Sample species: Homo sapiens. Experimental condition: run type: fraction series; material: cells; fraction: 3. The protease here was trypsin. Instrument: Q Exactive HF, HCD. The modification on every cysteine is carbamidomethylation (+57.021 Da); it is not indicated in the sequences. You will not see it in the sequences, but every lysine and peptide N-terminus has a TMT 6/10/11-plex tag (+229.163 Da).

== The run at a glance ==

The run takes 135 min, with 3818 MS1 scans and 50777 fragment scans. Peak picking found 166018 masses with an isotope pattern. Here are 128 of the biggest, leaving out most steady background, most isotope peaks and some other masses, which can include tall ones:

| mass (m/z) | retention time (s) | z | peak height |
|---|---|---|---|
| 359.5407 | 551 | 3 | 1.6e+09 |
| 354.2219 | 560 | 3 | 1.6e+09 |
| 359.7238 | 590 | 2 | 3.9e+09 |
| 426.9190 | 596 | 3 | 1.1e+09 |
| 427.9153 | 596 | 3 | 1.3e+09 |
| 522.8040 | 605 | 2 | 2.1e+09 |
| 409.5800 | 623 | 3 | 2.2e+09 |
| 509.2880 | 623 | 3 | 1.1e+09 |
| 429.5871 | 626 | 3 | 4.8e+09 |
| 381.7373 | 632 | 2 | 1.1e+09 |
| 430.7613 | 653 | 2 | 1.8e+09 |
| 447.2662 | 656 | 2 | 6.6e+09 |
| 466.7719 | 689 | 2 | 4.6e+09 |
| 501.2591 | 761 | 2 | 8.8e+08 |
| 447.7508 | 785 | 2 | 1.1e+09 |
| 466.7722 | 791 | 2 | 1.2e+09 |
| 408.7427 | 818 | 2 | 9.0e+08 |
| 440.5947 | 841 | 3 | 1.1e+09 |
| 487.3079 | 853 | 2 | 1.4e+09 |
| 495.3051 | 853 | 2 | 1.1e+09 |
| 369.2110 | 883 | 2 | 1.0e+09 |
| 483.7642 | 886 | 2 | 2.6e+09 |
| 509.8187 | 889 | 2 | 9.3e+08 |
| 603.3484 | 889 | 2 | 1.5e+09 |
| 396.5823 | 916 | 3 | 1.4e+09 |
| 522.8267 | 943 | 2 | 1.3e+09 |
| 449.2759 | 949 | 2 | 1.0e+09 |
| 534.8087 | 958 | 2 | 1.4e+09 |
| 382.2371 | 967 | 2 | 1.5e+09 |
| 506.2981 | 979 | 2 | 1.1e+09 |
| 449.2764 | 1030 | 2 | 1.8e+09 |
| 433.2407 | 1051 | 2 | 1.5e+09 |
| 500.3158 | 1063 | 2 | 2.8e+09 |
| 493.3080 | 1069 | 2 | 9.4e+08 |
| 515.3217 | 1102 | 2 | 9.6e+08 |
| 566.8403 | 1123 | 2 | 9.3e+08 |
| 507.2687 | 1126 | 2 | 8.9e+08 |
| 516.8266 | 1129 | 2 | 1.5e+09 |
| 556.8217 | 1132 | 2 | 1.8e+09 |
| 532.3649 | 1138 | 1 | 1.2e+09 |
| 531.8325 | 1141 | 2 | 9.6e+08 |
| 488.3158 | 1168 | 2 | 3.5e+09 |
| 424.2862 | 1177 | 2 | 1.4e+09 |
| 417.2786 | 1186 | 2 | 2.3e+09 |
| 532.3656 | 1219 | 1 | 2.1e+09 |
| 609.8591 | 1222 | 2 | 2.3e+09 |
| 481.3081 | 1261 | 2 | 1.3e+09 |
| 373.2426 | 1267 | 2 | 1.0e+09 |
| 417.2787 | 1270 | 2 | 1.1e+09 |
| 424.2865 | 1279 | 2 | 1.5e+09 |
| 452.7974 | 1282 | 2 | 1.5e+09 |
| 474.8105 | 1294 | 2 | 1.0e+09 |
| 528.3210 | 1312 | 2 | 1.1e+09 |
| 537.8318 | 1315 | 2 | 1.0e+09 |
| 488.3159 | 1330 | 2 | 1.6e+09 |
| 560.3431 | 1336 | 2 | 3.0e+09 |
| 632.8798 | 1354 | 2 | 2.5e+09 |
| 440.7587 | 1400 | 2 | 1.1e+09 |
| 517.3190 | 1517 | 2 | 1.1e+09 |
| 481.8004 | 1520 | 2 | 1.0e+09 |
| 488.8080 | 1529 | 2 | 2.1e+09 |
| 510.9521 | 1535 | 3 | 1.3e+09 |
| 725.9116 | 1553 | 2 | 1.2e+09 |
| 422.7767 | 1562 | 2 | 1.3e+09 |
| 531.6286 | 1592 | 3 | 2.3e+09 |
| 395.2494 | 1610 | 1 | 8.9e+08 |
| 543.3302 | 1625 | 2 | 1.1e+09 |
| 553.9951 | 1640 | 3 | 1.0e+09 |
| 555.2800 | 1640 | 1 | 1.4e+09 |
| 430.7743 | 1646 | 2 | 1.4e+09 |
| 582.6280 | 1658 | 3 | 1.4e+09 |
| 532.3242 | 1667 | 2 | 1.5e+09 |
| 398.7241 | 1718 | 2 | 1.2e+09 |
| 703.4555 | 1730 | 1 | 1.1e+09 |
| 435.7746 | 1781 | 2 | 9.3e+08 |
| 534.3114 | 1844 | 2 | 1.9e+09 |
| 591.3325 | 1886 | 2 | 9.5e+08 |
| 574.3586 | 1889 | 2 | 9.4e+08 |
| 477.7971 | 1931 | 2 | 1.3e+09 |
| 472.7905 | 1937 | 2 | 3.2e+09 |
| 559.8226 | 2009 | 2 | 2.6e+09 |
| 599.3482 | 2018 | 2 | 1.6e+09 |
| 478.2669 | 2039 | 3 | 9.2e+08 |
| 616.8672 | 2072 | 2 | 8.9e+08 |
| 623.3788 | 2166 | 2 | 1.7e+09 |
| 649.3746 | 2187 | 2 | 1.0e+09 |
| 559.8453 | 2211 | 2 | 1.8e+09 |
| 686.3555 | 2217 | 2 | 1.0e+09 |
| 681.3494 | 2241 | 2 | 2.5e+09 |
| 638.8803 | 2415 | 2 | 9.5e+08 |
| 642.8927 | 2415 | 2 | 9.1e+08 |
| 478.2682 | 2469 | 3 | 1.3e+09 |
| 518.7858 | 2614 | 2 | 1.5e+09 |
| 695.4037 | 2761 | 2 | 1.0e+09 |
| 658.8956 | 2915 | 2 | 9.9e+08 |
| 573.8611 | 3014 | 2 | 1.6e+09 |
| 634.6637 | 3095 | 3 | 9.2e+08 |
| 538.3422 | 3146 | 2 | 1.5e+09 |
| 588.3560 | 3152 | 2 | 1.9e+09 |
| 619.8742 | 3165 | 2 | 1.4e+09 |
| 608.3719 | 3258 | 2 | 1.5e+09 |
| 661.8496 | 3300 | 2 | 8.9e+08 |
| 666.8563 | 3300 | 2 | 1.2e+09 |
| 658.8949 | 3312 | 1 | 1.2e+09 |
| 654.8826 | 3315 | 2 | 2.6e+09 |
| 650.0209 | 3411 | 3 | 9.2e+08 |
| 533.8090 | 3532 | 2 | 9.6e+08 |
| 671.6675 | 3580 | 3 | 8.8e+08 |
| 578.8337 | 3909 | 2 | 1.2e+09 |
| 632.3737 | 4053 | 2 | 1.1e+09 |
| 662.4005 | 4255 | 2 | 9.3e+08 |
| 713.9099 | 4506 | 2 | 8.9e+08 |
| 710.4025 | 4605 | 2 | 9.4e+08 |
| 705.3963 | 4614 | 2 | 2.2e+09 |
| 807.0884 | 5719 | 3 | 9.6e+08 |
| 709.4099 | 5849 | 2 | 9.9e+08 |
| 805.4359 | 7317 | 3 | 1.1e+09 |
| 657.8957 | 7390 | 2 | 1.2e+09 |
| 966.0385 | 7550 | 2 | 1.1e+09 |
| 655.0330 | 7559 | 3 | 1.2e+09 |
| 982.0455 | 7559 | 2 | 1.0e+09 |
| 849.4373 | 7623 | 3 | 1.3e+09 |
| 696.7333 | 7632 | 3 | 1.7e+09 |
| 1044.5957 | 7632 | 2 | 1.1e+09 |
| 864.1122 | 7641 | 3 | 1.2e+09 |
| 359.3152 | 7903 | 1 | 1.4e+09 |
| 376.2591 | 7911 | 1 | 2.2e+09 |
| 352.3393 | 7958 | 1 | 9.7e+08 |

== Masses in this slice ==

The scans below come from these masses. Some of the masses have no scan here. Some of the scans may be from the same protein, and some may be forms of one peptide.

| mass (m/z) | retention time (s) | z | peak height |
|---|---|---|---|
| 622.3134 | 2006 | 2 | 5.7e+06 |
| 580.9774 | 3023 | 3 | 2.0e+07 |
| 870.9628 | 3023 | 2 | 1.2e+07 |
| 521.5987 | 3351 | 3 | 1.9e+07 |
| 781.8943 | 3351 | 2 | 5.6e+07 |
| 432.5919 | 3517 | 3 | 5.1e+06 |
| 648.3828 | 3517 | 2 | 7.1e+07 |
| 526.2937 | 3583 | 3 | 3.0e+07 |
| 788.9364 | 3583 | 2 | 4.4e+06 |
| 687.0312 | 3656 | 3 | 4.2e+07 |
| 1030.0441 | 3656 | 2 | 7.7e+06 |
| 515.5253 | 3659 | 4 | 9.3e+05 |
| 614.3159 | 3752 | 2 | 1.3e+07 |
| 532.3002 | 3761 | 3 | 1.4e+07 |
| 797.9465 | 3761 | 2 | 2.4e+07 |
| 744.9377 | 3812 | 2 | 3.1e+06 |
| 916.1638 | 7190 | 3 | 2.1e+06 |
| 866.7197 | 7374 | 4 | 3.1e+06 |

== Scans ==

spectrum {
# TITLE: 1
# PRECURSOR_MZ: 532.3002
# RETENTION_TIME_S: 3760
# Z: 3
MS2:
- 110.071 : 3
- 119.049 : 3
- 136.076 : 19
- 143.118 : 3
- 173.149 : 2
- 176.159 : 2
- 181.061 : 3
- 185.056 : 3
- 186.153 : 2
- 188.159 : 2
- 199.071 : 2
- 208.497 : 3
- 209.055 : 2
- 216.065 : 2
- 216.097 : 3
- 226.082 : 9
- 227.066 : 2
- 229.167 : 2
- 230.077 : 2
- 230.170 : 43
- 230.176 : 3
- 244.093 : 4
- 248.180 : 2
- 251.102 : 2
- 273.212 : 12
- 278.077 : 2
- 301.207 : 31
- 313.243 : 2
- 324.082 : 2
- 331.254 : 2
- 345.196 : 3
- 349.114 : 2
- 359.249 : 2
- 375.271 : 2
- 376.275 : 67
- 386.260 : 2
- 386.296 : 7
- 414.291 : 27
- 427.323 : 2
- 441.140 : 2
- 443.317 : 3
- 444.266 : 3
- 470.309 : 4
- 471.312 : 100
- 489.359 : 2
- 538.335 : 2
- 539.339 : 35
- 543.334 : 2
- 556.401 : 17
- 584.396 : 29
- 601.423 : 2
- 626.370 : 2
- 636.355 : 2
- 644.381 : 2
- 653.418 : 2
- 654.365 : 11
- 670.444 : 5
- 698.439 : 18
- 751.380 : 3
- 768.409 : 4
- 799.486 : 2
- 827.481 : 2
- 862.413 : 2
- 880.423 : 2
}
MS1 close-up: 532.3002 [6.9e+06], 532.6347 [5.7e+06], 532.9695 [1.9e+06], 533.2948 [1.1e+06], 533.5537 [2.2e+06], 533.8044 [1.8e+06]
Rank 1: ALGLNENDYK - almost certain
Source protein: Unconventional myosin-VI (MYO6, Q9UM54)
Peak assignments: 471.312 (b3) | 376.275 (y1) | 230.170 (cleaved tag) | 539.339 (y2) | 301.207 (b1) | 584.396 (b4) | 414.291 (b2) | 136.076 (immonium Y) | 698.439 (b5) | 556.401 (a4) | 273.212 (a1) | 654.365 (y3) | 226.082 (NE-H2O internal) | 386.296 (a2) | 670.444 (a5) | 768.409 (y4) | 244.093 (NE internal) | 751.380 (y4-NH3) | 443.317 (a3) | 216.097 (NE-CO internal) | 636.355 (y3-H2O) | 827.481 (b6) | 799.486 (a6) | 230.077 (ND internal) | 359.249 (y1-NH3) | 880.423 (y5-NH3)

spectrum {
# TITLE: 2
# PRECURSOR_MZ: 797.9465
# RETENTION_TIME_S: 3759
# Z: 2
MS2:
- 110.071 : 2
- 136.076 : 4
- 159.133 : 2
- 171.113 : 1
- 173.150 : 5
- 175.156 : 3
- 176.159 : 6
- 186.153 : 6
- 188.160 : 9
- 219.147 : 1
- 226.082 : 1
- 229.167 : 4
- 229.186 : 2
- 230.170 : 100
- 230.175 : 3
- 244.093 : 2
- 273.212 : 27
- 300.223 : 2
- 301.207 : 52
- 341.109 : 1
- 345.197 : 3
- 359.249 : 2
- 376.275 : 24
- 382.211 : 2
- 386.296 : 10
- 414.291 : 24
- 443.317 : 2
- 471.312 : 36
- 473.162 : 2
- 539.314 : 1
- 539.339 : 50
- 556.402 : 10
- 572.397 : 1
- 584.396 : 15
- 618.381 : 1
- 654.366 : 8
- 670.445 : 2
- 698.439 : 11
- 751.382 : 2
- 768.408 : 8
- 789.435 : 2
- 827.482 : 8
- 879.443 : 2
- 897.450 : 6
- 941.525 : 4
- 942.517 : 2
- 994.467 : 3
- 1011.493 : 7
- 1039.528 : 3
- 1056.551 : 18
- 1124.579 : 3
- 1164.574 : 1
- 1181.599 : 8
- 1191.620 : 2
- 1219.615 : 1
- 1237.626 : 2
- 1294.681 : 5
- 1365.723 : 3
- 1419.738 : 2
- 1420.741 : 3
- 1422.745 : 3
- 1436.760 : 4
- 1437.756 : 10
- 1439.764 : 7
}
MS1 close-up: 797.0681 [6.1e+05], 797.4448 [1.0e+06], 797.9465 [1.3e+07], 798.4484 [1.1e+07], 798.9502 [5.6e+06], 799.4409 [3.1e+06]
The same neutral mass as scan 1, at another charge and at about the same time. The peaks in common include scan 1's b3, b4, b5, b6, y1, y2, y3 and y4.
Rank 1: ALGLNENDYK - almost certain
Source protein: Unconventional myosin-VI (MYO6, Q9UM54)
Peak assignments: 230.170 (cleaved tag) | 301.207 (b1) | 539.339 (y2) | 471.312 (b3) | 273.212 (a1) | 414.291 (b2) | 376.275 (y1) | 1056.551 (b8) | 584.396 (b4) | 698.439 (b5) | 556.402 (a4) | 386.296 (a2) | 827.482 (b6) | 768.408 (y4) | 654.366 (y3) | 1181.599 (y8) | 1011.493 (y6) | 897.450 (y5) | 1294.681 (y9) | 136.076 (immonium Y) | 941.525 (b7) | 994.467 (y6-NH3) | 1039.528 (b8-NH3) | 1124.579 (y7) | 879.443 (y5-H2O) | 670.445 (a5) | 751.382 (y4-NH3) | 1191.620 (a9) | 473.162 (NEND internal) | 443.317 (a3) | 789.435 (precursor-NH3++) | 244.093 (NE internal) | 359.249 (y1-NH3) | 226.082 (NE-H2O internal) | 1164.574 (y8-NH3) | 171.113 (LG internal) | 1219.615 (b9)

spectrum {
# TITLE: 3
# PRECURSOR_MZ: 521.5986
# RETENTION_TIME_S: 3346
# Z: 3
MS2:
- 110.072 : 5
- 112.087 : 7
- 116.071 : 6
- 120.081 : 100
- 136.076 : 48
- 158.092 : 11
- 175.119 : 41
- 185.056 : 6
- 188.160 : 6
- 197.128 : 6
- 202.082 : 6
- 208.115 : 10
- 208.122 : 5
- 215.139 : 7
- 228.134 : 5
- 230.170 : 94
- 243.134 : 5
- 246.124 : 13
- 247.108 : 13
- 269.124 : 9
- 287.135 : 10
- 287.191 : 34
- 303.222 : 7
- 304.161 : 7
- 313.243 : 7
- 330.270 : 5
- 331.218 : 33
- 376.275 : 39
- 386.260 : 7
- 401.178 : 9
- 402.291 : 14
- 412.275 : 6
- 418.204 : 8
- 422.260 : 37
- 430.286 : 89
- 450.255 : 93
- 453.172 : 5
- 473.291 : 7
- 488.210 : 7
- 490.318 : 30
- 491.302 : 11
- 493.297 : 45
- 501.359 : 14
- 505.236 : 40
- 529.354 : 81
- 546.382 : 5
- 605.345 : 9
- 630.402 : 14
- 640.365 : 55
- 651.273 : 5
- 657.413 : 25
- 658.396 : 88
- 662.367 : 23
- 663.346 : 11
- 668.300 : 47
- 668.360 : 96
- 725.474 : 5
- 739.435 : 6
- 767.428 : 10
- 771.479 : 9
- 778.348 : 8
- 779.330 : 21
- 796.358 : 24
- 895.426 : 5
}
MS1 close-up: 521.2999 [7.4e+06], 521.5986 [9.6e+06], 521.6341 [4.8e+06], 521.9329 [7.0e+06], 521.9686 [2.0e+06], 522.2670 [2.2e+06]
Rank 1: GYAFVQYSNER - almost certain
Source protein: RNA-binding protein Raly (RALY, Q9UKM9)
Peak assignments: 120.081 (immonium F) | 668.360 (b4) | 230.170 (cleaved tag) | 450.255 (b2) | 640.365 (a4) | 136.076 (immonium Y) | 668.300 (y5) | 493.297 (a3) | 175.119 (y1) | 505.236 (y4) | 422.260 (a2) | 287.191 (b1) | 796.358 (y6) | 779.330 (y6-NH3) | 158.092 (y1-NH3) | 767.428 (b5) | 287.135 (y2-NH3) | 401.178 (y3-NH3) | 778.348 (y6-H2O) | 418.204 (y3) | 304.161 (y2) | 488.210 (y4-NH3) | 112.087 (immonium R-NH3) | 739.435 (a5) | 202.082 (SN internal) | 228.134 (VQ internal) | 895.426 (y7) | 651.273 (y5-NH3)

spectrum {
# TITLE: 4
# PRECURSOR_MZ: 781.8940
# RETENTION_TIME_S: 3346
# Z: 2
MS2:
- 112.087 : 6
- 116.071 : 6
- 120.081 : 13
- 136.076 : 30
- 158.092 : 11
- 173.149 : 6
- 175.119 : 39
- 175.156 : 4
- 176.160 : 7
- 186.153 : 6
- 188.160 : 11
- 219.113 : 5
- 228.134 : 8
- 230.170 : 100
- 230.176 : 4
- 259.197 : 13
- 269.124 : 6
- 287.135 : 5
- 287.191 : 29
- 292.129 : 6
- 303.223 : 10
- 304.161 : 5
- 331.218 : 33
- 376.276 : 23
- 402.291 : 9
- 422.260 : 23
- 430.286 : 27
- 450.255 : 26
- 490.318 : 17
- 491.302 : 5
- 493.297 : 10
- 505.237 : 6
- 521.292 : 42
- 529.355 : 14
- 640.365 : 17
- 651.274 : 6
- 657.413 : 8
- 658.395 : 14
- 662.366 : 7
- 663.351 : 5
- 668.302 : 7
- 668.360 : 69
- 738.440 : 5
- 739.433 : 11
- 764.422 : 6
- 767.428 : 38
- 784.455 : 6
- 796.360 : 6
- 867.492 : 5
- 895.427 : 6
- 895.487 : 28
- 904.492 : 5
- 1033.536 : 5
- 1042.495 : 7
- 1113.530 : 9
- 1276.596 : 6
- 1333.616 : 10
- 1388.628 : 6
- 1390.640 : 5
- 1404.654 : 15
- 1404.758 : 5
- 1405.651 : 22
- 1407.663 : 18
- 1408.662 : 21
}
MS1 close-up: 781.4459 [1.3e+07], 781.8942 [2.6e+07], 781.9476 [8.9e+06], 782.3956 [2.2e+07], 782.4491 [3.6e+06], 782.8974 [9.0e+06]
Same neutral mass as scan 3, in a different charge state and at about the same time. Shared peaks include scan 3's b4, b5, y1, y2, y4, y5, y6 and y7.
Rank 1: GYAFVQYSNER - almost certain
Source protein: RNA-binding protein Raly (RALY, Q9UKM9)
Peak assignments: 230.170 (cleaved tag) | 668.360 (b4) | 521.292 (b3) | 175.119 (y1) | 767.428 (b5) | 136.076 (immonium Y) | 287.191 (b1) | 895.487 (b6) | 450.255 (b2) | 422.260 (a2) | 640.365 (a4) | 120.081 (immonium F) | 259.197 (a1) | 739.433 (a5) | 158.092 (y1-NH3) | 493.297 (a3) | 1113.530 (y9) | 228.134 (VQ internal) | 1042.495 (y8) | 668.302 (y5) | 292.129 (QY internal) | 505.237 (y4) | 895.427 (y7) | 112.087 (immonium R-NH3) | 651.274 (y5-NH3) | 1276.596 (y10) | 796.360 (y6) | 304.161 (y2) | 287.135 (y2-NH3) | 867.492 (a6) | 219.113 (AF internal)

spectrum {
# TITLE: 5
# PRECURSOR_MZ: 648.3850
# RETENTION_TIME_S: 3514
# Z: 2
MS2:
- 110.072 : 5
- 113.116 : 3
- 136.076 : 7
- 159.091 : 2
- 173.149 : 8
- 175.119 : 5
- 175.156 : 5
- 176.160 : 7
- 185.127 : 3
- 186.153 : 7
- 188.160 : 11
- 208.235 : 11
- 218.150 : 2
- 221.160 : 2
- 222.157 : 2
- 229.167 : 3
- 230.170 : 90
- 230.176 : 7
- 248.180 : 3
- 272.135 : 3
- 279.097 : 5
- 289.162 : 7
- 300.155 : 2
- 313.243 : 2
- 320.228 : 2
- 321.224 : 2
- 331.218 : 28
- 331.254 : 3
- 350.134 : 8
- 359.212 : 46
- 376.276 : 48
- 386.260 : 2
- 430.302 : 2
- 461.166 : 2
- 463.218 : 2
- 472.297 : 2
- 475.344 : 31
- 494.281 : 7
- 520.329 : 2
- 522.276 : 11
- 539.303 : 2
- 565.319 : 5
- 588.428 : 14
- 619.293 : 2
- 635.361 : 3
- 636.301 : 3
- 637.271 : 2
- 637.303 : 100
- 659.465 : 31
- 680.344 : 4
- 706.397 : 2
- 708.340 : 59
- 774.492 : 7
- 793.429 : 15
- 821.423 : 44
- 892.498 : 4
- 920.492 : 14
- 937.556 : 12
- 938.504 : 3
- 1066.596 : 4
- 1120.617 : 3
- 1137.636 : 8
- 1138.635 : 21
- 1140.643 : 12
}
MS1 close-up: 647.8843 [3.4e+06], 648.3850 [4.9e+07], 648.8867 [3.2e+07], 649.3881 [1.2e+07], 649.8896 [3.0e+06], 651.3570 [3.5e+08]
Rank 1: EYDALVK - almost certain
Source protein: Unconventional myosin-VI (MYO6, Q9UM54)
Peak assignments: 637.303 (b3) | 230.170 (cleaved tag) | 708.340 (b4) | 376.276 (y1) | 359.212 (b1) | 821.423 (b5) | 475.344 (y2) | 659.465 (y4) | 331.218 (a1) | 793.429 (a5) | 920.492 (b6) | 588.428 (y3) | 937.556 (y6) | 522.276 (b2) | 350.134 (YDA internal) | 494.281 (a2) | 136.076 (immonium Y) | 774.492 (y5) | 279.097 (YD internal) | 680.344 (a4) | 892.498 (a6) | 185.127 (AL internal) | 300.155 (DAL internal) | 619.293 (b3-H2O) | 463.218 (YDAL internal)

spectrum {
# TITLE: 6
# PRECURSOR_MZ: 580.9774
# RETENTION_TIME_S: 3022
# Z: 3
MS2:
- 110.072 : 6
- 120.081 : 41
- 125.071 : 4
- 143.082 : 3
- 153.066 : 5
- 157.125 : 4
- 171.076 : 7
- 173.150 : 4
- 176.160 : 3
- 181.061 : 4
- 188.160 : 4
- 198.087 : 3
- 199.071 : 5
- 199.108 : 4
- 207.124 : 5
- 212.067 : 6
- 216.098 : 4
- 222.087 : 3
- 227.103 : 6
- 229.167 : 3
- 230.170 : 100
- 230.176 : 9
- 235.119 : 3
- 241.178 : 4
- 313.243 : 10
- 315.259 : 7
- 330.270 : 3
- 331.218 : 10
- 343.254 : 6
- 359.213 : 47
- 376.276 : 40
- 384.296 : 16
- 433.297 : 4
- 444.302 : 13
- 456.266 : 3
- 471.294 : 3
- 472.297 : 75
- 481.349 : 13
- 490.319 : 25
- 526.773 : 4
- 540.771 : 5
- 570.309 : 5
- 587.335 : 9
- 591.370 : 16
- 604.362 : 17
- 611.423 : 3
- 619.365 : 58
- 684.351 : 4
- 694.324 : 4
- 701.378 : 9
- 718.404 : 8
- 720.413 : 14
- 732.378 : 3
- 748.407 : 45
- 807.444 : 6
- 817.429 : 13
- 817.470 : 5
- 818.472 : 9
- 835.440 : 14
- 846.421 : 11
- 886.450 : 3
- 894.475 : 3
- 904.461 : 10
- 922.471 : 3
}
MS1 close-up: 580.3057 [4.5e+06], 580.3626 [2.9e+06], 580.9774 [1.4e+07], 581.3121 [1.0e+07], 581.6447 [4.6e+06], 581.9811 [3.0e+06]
Rank 1: ELFESSTNNNK - almost certain
Source protein: Unconventional myosin-VI (MYO6, Q9UM54)
Peak assignments: 230.170 (cleaved tag) | 472.297 (b2) | 619.365 (b3) | 359.213 (b1) | 748.407 (b4) | 120.081 (immonium F) | 376.276 (y1) | 490.319 (y2) | 604.362 (y3) | 591.370 (a3) | 835.440 (b5) | 720.413 (a4) | 444.302 (a2) | 817.429 (b5-H2O) | 331.218 (a1) | 904.461 (b6-H2O) | 701.378 (y4-NH3) | 587.335 (y3-NH3) | 718.404 (y4) | 807.444 (a5) | 216.098 (TN internal) | 922.471 (b6) | 198.087 (TN-H2O internal) | 894.475 (a6)

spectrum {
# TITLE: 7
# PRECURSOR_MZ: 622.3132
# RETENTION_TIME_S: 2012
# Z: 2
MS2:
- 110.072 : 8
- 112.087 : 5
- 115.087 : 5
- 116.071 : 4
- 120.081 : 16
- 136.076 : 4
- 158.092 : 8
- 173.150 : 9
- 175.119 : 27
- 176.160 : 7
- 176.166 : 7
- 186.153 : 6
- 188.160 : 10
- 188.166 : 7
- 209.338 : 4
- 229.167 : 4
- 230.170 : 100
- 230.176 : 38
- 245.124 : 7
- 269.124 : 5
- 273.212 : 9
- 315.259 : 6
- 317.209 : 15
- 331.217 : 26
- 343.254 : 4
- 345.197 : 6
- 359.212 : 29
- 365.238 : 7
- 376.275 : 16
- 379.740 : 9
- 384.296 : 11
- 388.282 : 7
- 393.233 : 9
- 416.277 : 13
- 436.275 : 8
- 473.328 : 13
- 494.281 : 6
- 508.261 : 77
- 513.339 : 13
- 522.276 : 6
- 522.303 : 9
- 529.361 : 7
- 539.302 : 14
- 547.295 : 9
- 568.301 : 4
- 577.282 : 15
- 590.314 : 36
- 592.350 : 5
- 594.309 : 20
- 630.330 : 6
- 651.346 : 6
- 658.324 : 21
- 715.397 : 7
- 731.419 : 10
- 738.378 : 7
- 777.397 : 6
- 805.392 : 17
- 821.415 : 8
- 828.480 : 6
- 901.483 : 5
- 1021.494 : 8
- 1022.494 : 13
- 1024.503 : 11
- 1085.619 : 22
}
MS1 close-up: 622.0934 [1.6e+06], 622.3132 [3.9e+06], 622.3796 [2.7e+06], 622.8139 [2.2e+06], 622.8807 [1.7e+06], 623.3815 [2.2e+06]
Rank 1: EM[+15.9949]SEFLSR - almost certain
Source protein: Unconventional myosin-VI (MYO6, Q9UM54)
Peak assignments: 230.170 (cleaved tag) | 590.314 (precursor-CH4SO++) | 359.212 (b1) | 175.119 (y1) | 331.217 (a1) | 658.324 (b4-CH4SO) | 805.392 (b5-CH4SO) | 120.081 (immonium F) | 522.303 (y4) | 821.415 (y7-CH4SO) | 158.092 (y1-NH3) | 245.124 (y2-NH3) | 738.378 (y6) | 651.346 (y5) | 112.087 (immonium R-NH3)

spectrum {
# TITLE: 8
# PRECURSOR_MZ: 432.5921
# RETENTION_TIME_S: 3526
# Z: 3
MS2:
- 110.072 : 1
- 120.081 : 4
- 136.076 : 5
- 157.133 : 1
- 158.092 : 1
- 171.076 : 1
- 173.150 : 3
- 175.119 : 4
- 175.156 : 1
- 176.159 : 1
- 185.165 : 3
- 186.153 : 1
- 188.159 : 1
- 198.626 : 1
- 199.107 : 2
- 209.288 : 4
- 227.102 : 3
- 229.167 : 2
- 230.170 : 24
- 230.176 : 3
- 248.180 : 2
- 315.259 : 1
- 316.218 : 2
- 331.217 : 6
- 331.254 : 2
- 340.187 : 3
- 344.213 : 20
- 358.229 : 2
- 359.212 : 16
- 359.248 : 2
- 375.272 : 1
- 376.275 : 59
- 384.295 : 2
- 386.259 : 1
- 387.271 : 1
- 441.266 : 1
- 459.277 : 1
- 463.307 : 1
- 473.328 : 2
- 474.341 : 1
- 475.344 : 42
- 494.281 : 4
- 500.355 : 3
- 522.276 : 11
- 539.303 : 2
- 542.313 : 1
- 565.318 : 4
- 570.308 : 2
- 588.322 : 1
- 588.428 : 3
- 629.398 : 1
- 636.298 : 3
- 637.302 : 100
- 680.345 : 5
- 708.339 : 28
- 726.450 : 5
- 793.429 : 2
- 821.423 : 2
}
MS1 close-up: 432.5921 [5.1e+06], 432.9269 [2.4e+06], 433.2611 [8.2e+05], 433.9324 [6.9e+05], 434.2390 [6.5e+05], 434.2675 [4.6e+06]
The same neutral mass as scan 5, in a different charge state and at about the same time. Shared peaks include that scan's b1, b2, b3, b4, b5, y1, y2 and y3.
Rank 1: EYDALVK - almost certain
Source protein: Unconventional myosin-VI (MYO6, Q9UM54)
Peak assignments: 637.302 (b3) | 376.275 (y1) | 475.344 (y2) | 708.339 (b4) | 230.170 (cleaved tag) | 359.212 (b1) | 522.276 (b2) | 331.217 (a1) | 680.345 (a4) | 136.076 (immonium Y) | 494.281 (a2) | 588.428 (y3) | 821.423 (b5) | 793.429 (a5) | 359.248 (y1-NH3)
Probable second peptide in the scan: NPEPELLVR [z=3] - 175.119 (y1) | 387.271 (y3) | 441.266 (b2) | 500.355 (y4) | 570.308 (b3) | 629.398 (y5) | 726.450 (y6)

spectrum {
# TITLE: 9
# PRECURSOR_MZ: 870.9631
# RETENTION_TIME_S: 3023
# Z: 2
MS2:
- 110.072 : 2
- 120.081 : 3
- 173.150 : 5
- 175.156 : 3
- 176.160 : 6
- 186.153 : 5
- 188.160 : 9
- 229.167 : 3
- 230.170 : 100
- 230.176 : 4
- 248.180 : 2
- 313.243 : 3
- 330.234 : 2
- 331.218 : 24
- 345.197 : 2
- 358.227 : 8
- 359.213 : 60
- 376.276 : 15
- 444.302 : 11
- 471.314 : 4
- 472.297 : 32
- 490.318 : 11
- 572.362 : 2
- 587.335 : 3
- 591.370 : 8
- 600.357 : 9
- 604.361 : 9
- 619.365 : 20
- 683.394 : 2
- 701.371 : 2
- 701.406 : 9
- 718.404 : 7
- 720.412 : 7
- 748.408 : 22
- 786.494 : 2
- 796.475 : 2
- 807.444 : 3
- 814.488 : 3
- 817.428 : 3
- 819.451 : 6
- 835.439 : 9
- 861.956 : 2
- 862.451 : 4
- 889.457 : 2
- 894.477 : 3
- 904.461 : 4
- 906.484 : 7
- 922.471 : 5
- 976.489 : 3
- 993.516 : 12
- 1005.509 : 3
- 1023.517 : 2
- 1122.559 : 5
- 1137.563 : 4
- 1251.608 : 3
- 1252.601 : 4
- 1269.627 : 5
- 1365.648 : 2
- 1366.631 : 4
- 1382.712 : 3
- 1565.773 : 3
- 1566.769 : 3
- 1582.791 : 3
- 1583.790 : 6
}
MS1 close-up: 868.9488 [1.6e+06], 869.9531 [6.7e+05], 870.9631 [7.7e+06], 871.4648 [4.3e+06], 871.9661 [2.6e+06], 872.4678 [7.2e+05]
Same neutral mass as scan 6, in a different charge state and at about the same time. Shared peaks include scan 6's b3, b4, b5, b6, y1, y2, y3 and y4.
Rank 1: ELFESSTNNNK - almost certain
Source protein: Unconventional myosin-VI (MYO6, Q9UM54)
Peak assignments: 230.170 (cleaved tag) | 359.213 (b1) | 472.297 (b2) | 331.218 (a1) | 748.408 (b4) | 619.365 (b3) | 376.276 (y1) | 993.516 (y7) | 490.318 (y2) | 444.302 (a2) | 835.439 (b5) | 604.361 (y3) | 591.370 (a3) | 718.404 (y4) | 906.484 (y6) | 720.412 (a4) | 819.451 (y5) | 1122.559 (y8) | 1269.627 (y9) | 922.471 (b6) | 862.451 (precursor-NH3++) | 1137.563 (b8) | 1252.601 (y9-NH3) | 904.461 (b6-H2O) | 1382.712 (y10) | 1251.608 (b9) | 817.428 (b5-H2O) | 894.477 (a6) | 120.081 (immonium F) | 1005.509 (b7-H2O) | 976.489 (y7-NH3) | 587.335 (y3-NH3) | 807.444 (a5) | 1023.517 (b7) | 861.956 (precursor-H2O++) | 701.371 (y4-NH3) | 1365.648 (b10) | 889.457 (y6-NH3)

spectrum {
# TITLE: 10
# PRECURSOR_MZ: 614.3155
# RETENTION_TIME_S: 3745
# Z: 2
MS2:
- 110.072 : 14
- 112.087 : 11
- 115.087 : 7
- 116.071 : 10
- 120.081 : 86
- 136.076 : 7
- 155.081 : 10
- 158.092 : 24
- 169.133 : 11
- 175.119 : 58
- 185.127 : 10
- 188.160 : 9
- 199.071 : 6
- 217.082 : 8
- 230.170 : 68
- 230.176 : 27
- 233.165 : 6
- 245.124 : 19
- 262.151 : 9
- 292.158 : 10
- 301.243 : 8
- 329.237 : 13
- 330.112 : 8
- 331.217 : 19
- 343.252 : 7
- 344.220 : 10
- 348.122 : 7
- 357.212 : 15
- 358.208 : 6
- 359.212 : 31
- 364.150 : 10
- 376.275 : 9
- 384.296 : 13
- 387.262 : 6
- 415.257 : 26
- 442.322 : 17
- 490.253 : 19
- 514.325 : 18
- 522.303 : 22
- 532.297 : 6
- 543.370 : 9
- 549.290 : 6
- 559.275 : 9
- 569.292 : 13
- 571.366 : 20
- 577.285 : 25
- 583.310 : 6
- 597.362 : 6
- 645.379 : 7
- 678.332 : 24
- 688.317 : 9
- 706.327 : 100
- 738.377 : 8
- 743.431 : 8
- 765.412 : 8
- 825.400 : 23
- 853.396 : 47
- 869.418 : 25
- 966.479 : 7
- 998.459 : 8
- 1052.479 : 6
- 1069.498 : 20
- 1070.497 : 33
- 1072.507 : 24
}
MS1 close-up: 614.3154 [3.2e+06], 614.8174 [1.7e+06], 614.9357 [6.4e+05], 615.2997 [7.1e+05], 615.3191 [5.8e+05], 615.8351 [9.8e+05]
Against scan 7, this peptide measures about 16.00 Da lighter. Recurring here: scan 7's b1, y1, y4 and y6.
Rank 1: EMSEFLSR - almost certain
Source protein: Unconventional myosin-VI (MYO6, Q9UM54)
Peak assignments: 706.327 (b4) | 120.081 (immonium F) | 230.170 (cleaved tag) | 175.119 (y1) | 853.396 (b5) | 359.212 (b1) | 577.285 (b3) | 869.418 (y7) | 158.092 (y1-NH3) | 678.332 (a4) | 825.400 (a5) | 522.303 (y4) | 245.124 (y2-NH3) | 490.253 (b2) | 331.217 (a1) | 112.087 (immonium R-NH3) | 364.150 (SEF internal) | 688.317 (b4-H2O) | 262.151 (y2) | 559.275 (b3-H2O) | 217.082 (SE internal) | 738.377 (y6) | 330.112 (MSE-H2O internal) | 966.479 (b6) | 348.122 (MSE internal) | 199.071 (SE-H2O internal) | 549.290 (a3) | 358.208 (y3-NH3)

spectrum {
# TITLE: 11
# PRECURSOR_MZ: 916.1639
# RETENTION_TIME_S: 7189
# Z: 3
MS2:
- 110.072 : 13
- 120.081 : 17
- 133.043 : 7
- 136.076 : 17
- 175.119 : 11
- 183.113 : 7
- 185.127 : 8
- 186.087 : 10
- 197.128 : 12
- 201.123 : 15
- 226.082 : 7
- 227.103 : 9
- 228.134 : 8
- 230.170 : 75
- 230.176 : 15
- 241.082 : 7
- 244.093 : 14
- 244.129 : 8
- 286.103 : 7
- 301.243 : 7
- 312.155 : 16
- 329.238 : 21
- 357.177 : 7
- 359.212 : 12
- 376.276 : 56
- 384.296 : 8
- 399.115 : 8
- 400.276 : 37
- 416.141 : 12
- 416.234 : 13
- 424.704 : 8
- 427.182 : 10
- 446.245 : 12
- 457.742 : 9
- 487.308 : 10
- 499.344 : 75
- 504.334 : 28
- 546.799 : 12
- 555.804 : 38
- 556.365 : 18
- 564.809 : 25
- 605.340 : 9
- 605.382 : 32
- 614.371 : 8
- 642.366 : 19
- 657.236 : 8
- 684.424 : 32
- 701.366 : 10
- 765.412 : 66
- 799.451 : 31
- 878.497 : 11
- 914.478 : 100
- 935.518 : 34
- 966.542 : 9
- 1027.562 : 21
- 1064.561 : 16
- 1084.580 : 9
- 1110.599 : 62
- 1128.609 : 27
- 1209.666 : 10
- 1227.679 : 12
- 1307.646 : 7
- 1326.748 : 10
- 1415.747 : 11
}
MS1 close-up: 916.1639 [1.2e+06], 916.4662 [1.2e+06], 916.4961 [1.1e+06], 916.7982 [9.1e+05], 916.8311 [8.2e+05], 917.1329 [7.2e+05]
Rank 1: VAVGQDDLTVVLNEEGICTQK - almost certain
Source protein: Vam6/Vps39-like protein (VPS39, Q96JC1)
Peak assignments: 914.478 (b7) | 230.170 (cleaved tag) | 499.344 (b3) | 765.412 (y4) | 1110.599 (b9-H2O) | 376.276 (y1) | 400.276 (b2) | 935.518 (y6) | 605.382 (y3) | 684.424 (b5) | 799.451 (b6) | 504.334 (y2) | 1128.609 (b9) | 329.238 (b1) | 1027.562 (b8) | 556.365 (b4) | 1064.561 (y7) | 201.123 (TV internal) | 244.093 (QD internal) | 416.141 (GQDD internal) | 1227.679 (b10) | 878.497 (y5) | 487.308 (y2-NH3) | 1209.666 (b10-H2O) | 186.087 (GQ internal) | 1326.748 (b11) | 228.134 (LN internal) | 301.243 (a1) | 1307.646 (y9) | 357.177 (LNE internal) | 183.113 (TV-H2O internal) | 133.043 (immonium C(cam))

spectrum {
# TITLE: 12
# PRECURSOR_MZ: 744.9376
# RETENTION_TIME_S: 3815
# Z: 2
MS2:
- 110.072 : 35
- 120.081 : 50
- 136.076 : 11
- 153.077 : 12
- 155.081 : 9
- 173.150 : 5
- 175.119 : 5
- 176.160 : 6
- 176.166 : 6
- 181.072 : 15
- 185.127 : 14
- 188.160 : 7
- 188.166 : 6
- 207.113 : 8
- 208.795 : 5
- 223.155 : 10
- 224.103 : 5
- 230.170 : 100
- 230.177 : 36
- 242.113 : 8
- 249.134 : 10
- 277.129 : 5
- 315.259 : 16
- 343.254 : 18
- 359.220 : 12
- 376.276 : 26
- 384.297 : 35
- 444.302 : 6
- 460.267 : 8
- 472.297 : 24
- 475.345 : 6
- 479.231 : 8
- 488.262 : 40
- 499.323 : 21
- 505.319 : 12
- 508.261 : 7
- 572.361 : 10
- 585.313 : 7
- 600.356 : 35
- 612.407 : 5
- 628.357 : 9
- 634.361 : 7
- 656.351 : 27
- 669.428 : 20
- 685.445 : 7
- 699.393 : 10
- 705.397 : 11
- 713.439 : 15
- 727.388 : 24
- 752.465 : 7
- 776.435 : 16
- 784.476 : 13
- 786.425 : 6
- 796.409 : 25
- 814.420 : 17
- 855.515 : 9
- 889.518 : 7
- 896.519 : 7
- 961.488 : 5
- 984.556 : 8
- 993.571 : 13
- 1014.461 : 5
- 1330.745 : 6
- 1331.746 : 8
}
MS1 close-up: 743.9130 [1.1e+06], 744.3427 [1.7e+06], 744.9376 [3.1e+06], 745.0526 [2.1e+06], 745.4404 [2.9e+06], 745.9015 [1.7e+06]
Rank 1: LEQIAAEQ[+0.9840]K - almost certain
Source protein: RNA-binding protein Raly (RALY, Q9UKM9)
Peak assignments: 230.170 (cleaved tag) | 600.356 (b3) | 376.276 (y1) | 472.297 (b2) | 343.254 (b1) | 776.435 (y5) | 315.259 (a1) | 713.439 (b4) | 784.476 (b5) | 505.319 (y2) | 705.397 (y4) | 572.361 (a3) | 855.515 (b6) | 984.556 (b7) | 685.445 (a4) | 634.361 (y3) | 889.518 (y6) | 444.302 (a2)

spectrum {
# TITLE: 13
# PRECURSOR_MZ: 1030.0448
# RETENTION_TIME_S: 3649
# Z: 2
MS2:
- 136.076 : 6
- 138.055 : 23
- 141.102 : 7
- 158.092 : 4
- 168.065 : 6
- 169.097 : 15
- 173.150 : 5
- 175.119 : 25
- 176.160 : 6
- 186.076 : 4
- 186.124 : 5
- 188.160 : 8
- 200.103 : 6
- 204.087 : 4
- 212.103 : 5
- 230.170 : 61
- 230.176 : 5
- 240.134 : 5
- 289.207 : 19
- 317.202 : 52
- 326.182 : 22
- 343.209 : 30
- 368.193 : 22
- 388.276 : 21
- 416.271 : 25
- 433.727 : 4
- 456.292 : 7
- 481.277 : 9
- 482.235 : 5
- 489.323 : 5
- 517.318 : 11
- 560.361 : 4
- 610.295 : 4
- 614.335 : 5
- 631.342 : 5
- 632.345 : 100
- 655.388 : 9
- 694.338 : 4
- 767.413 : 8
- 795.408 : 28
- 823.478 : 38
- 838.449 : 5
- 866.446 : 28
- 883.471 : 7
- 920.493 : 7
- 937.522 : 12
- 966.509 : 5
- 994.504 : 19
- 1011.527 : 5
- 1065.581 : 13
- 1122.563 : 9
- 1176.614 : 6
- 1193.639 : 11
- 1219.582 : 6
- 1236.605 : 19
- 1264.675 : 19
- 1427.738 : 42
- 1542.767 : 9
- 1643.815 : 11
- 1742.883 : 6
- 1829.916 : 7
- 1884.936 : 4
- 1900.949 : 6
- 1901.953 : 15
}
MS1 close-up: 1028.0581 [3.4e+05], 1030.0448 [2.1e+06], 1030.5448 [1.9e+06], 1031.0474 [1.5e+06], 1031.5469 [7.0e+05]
Rank 1: SVTDYAQQNPAAQIPAR - almost certain
Source protein: a variant or close relative of Unconventional myosin-VI (MYO6, Q9UM54)
Peak assignments: 632.345 (b4) | 230.170 (cleaved tag) | 317.202 (b1) | 1427.738 (y13) | 823.478 (y8) | 343.209 (y3) | 795.408 (b5) | 866.446 (b6) | 175.119 (y1) | 416.271 (b2) | 326.182 (y3-NH3) | 368.193 (PAAQ internal) | 388.276 (a2) | 1264.675 (y12) | 289.207 (a1) | 994.504 (b7) | 1236.605 (b9) | 169.097 (PA internal) | 1065.581 (y10) | 937.522 (y9) | 517.318 (b3) | 1193.639 (y11) | 1643.815 (y15) | 481.277 (PAAQI internal) | 655.388 (y6) | 1122.563 (b8) | 1542.767 (y14) | 767.413 (a5) | 141.102 (PA-CO internal) | 456.292 (y4) | 920.493 (y9-NH3) | 136.076 (immonium Y) | 1742.883 (y16) | 200.103 (AQ internal) | 1176.614 (y11-NH3) | 1219.582 (b9-NH3) | 614.335 (b4-H2O) | 966.509 (a7) | 240.134 (PAA internal) | 489.323 (a3) | 838.449 (a6) | 212.103 (NP internal) | 158.092 (y1-NH3)

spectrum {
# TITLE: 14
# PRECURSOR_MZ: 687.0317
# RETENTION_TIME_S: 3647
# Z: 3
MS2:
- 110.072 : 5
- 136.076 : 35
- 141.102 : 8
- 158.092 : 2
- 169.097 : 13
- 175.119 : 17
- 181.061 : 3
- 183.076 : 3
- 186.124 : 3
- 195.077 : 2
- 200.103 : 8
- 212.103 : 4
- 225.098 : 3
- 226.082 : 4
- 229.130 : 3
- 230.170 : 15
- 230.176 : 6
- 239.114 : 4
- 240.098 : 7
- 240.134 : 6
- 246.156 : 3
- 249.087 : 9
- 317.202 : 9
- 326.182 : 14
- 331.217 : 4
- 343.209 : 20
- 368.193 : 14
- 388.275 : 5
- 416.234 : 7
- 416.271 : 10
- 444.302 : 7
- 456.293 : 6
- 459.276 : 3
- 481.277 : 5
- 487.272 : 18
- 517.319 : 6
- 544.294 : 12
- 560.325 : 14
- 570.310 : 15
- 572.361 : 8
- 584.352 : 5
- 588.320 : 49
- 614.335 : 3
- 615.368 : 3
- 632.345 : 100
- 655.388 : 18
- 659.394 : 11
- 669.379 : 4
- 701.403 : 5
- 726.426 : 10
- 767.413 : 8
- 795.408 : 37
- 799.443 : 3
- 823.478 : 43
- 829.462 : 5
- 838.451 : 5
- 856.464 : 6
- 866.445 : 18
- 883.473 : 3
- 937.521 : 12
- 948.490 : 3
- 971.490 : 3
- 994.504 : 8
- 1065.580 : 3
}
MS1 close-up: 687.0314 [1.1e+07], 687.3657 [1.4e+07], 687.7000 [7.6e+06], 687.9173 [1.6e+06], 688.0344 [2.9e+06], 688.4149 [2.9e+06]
The same neutral mass as scan 13, at another charge and at about the same time. Shared peaks include that scan's b7, y1, y3, y4, y6, y8, y9 and y10.
Rank 1: SVTDYAQQNPAAQIPAR - almost certain
Source protein: a variant or close relative of Unconventional myosin-VI (MYO6, Q9UM54)
Peak assignments: 632.345 (b4) | 823.478 (y8) | 795.408 (b5) | 136.076 (immonium Y) | 343.209 (y3) | 866.445 (b6) | 655.388 (y6) | 175.119 (y1) | 230.170 (cleaved tag) | 368.193 (PAAQ internal) | 326.182 (y3-NH3) | 169.097 (PA internal) | 937.521 (y9) | 416.271 (b2) | 726.426 (y7) | 317.202 (b1) | 200.103 (AQ internal) | 767.413 (a5) | 994.504 (b7) | 141.102 (PA-CO internal) | 240.134 (PAA internal) | 517.319 (b3) | 456.293 (y4) | 584.352 (y5) | 481.277 (PAAQI internal) | 838.451 (a6) | 388.275 (a2) | 212.103 (NP internal) | 1065.580 (y10) | 614.335 (b4-H2O) | 229.130 (y2-NH3) | 246.156 (y2) | 158.092 (y1-NH3)

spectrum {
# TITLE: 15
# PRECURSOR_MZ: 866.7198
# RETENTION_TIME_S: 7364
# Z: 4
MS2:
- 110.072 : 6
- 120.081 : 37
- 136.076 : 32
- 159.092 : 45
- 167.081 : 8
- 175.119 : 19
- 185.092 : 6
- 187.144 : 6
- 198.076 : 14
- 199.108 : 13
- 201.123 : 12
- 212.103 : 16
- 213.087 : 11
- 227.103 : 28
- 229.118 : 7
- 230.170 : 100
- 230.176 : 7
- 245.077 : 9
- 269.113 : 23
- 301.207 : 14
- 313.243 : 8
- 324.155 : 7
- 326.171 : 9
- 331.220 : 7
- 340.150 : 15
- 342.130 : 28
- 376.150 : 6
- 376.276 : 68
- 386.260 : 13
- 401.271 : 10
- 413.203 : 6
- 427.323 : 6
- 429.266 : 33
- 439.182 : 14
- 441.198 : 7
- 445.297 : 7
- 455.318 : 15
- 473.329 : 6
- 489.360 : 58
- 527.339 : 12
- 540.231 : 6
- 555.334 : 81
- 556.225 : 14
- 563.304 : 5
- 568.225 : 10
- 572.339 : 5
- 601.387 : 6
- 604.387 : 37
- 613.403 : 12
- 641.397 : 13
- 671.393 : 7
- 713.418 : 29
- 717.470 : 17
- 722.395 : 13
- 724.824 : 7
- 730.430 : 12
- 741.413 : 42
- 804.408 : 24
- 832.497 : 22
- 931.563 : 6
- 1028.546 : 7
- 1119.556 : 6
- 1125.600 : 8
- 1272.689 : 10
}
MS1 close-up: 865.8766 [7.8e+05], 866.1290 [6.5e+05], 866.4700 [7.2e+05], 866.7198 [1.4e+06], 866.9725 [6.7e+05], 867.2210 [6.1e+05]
Rank 1: unassigned

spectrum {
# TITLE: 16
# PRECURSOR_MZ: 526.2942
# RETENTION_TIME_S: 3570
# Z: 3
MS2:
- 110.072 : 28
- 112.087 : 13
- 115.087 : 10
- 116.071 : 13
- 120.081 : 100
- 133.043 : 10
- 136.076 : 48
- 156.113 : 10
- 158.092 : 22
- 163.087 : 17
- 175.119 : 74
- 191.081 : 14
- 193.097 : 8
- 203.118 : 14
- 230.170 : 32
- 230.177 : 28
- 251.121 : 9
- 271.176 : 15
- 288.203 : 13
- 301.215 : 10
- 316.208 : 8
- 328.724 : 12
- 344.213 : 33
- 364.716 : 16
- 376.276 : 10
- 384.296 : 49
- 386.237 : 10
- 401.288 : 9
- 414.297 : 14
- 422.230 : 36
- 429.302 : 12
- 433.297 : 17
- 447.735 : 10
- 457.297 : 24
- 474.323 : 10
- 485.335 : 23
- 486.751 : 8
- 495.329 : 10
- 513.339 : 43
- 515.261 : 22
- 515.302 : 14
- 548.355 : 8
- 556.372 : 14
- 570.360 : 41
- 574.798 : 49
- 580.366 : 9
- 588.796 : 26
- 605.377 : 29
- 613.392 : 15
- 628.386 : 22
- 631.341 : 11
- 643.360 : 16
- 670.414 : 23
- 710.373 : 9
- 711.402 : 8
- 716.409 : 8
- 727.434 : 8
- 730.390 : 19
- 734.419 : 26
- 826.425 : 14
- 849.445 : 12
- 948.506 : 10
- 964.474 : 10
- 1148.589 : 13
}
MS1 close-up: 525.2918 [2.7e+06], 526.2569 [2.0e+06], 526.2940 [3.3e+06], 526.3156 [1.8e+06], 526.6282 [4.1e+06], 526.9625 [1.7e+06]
Rank 1: NIRDDEGFIIR - almost certain
Source protein: Unconventional myosin-VI (MYO6, Q9UM54)
Peak assignments: 120.081 (immonium F) | 175.119 (y1) | 422.230 (b5++) | 344.213 (b1) | 230.170 (cleaved tag) | 605.377 (y5) | 588.796 (b8++) | 734.419 (y6) | 457.297 (b2) | 158.092 (y1-NH3) | 515.261 (b7++) | 364.716 (b4++) | 613.392 (b3) | 271.176 (y2-NH3) | 826.425 (b5-NH3) | 288.203 (y2) | 112.087 (immonium R-NH3) | 429.302 (a2) | 849.445 (y7) | 964.474 (y8) | 401.288 (y3) | 486.751 (b6++) | 548.355 (y4) | 711.402 (b4-NH3) | 716.409 (y6-H2O)

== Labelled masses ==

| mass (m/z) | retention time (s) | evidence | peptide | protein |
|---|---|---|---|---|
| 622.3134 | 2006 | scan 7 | EM[+15.9949]SEFLSR | MYO6 |
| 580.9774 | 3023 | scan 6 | ELFESSTNNNK | MYO6 |
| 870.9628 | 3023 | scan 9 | ELFESSTNNNK | MYO6 |
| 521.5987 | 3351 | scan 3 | GYAFVQYSNER | RALY |
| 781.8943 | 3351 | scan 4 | GYAFVQYSNER | RALY |
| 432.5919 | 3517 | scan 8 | EYDALVK | MYO6 |
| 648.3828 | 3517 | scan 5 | EYDALVK | MYO6 |
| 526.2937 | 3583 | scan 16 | NIRDDEGFIIR | MYO6 |
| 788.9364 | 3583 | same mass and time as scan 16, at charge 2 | NIRDDEGFIIR | MYO6 |
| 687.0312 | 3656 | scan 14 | SVTDYAQQNPAAQIPAR | a variant or close relative of MYO6 |
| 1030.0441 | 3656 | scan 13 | SVTDYAQQNPAAQIPAR | a variant or close relative of MYO6 |
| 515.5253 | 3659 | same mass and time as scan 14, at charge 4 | SVTDYAQQNPAAQIPAR | a variant or close relative of MYO6 |
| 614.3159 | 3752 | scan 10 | EMSEFLSR | MYO6 |
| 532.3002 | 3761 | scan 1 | ALGLNENDYK | MYO6 |
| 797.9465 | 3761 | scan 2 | ALGLNENDYK | MYO6 |
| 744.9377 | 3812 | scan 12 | LEQIAAEQ[+0.9840]K | RALY |
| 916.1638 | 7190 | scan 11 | VAVGQDDLTVVLNEEGICTQK | VPS39 |
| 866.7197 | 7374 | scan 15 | unlabelled | - |

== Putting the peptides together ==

- Scans 1, 2, 5, 6, 7, 8, 9, 10, 13, 14 and 16: 6 peptides of Unconventional myosin-VI (MYO6, Q9UM54) or of its close relatives.
- Scans 3, 4 and 12: 2 peptides of RNA-binding protein Raly (RALY, Q9UKM9). These scans cover residues 56-66 and 208-216 of its 306 residues.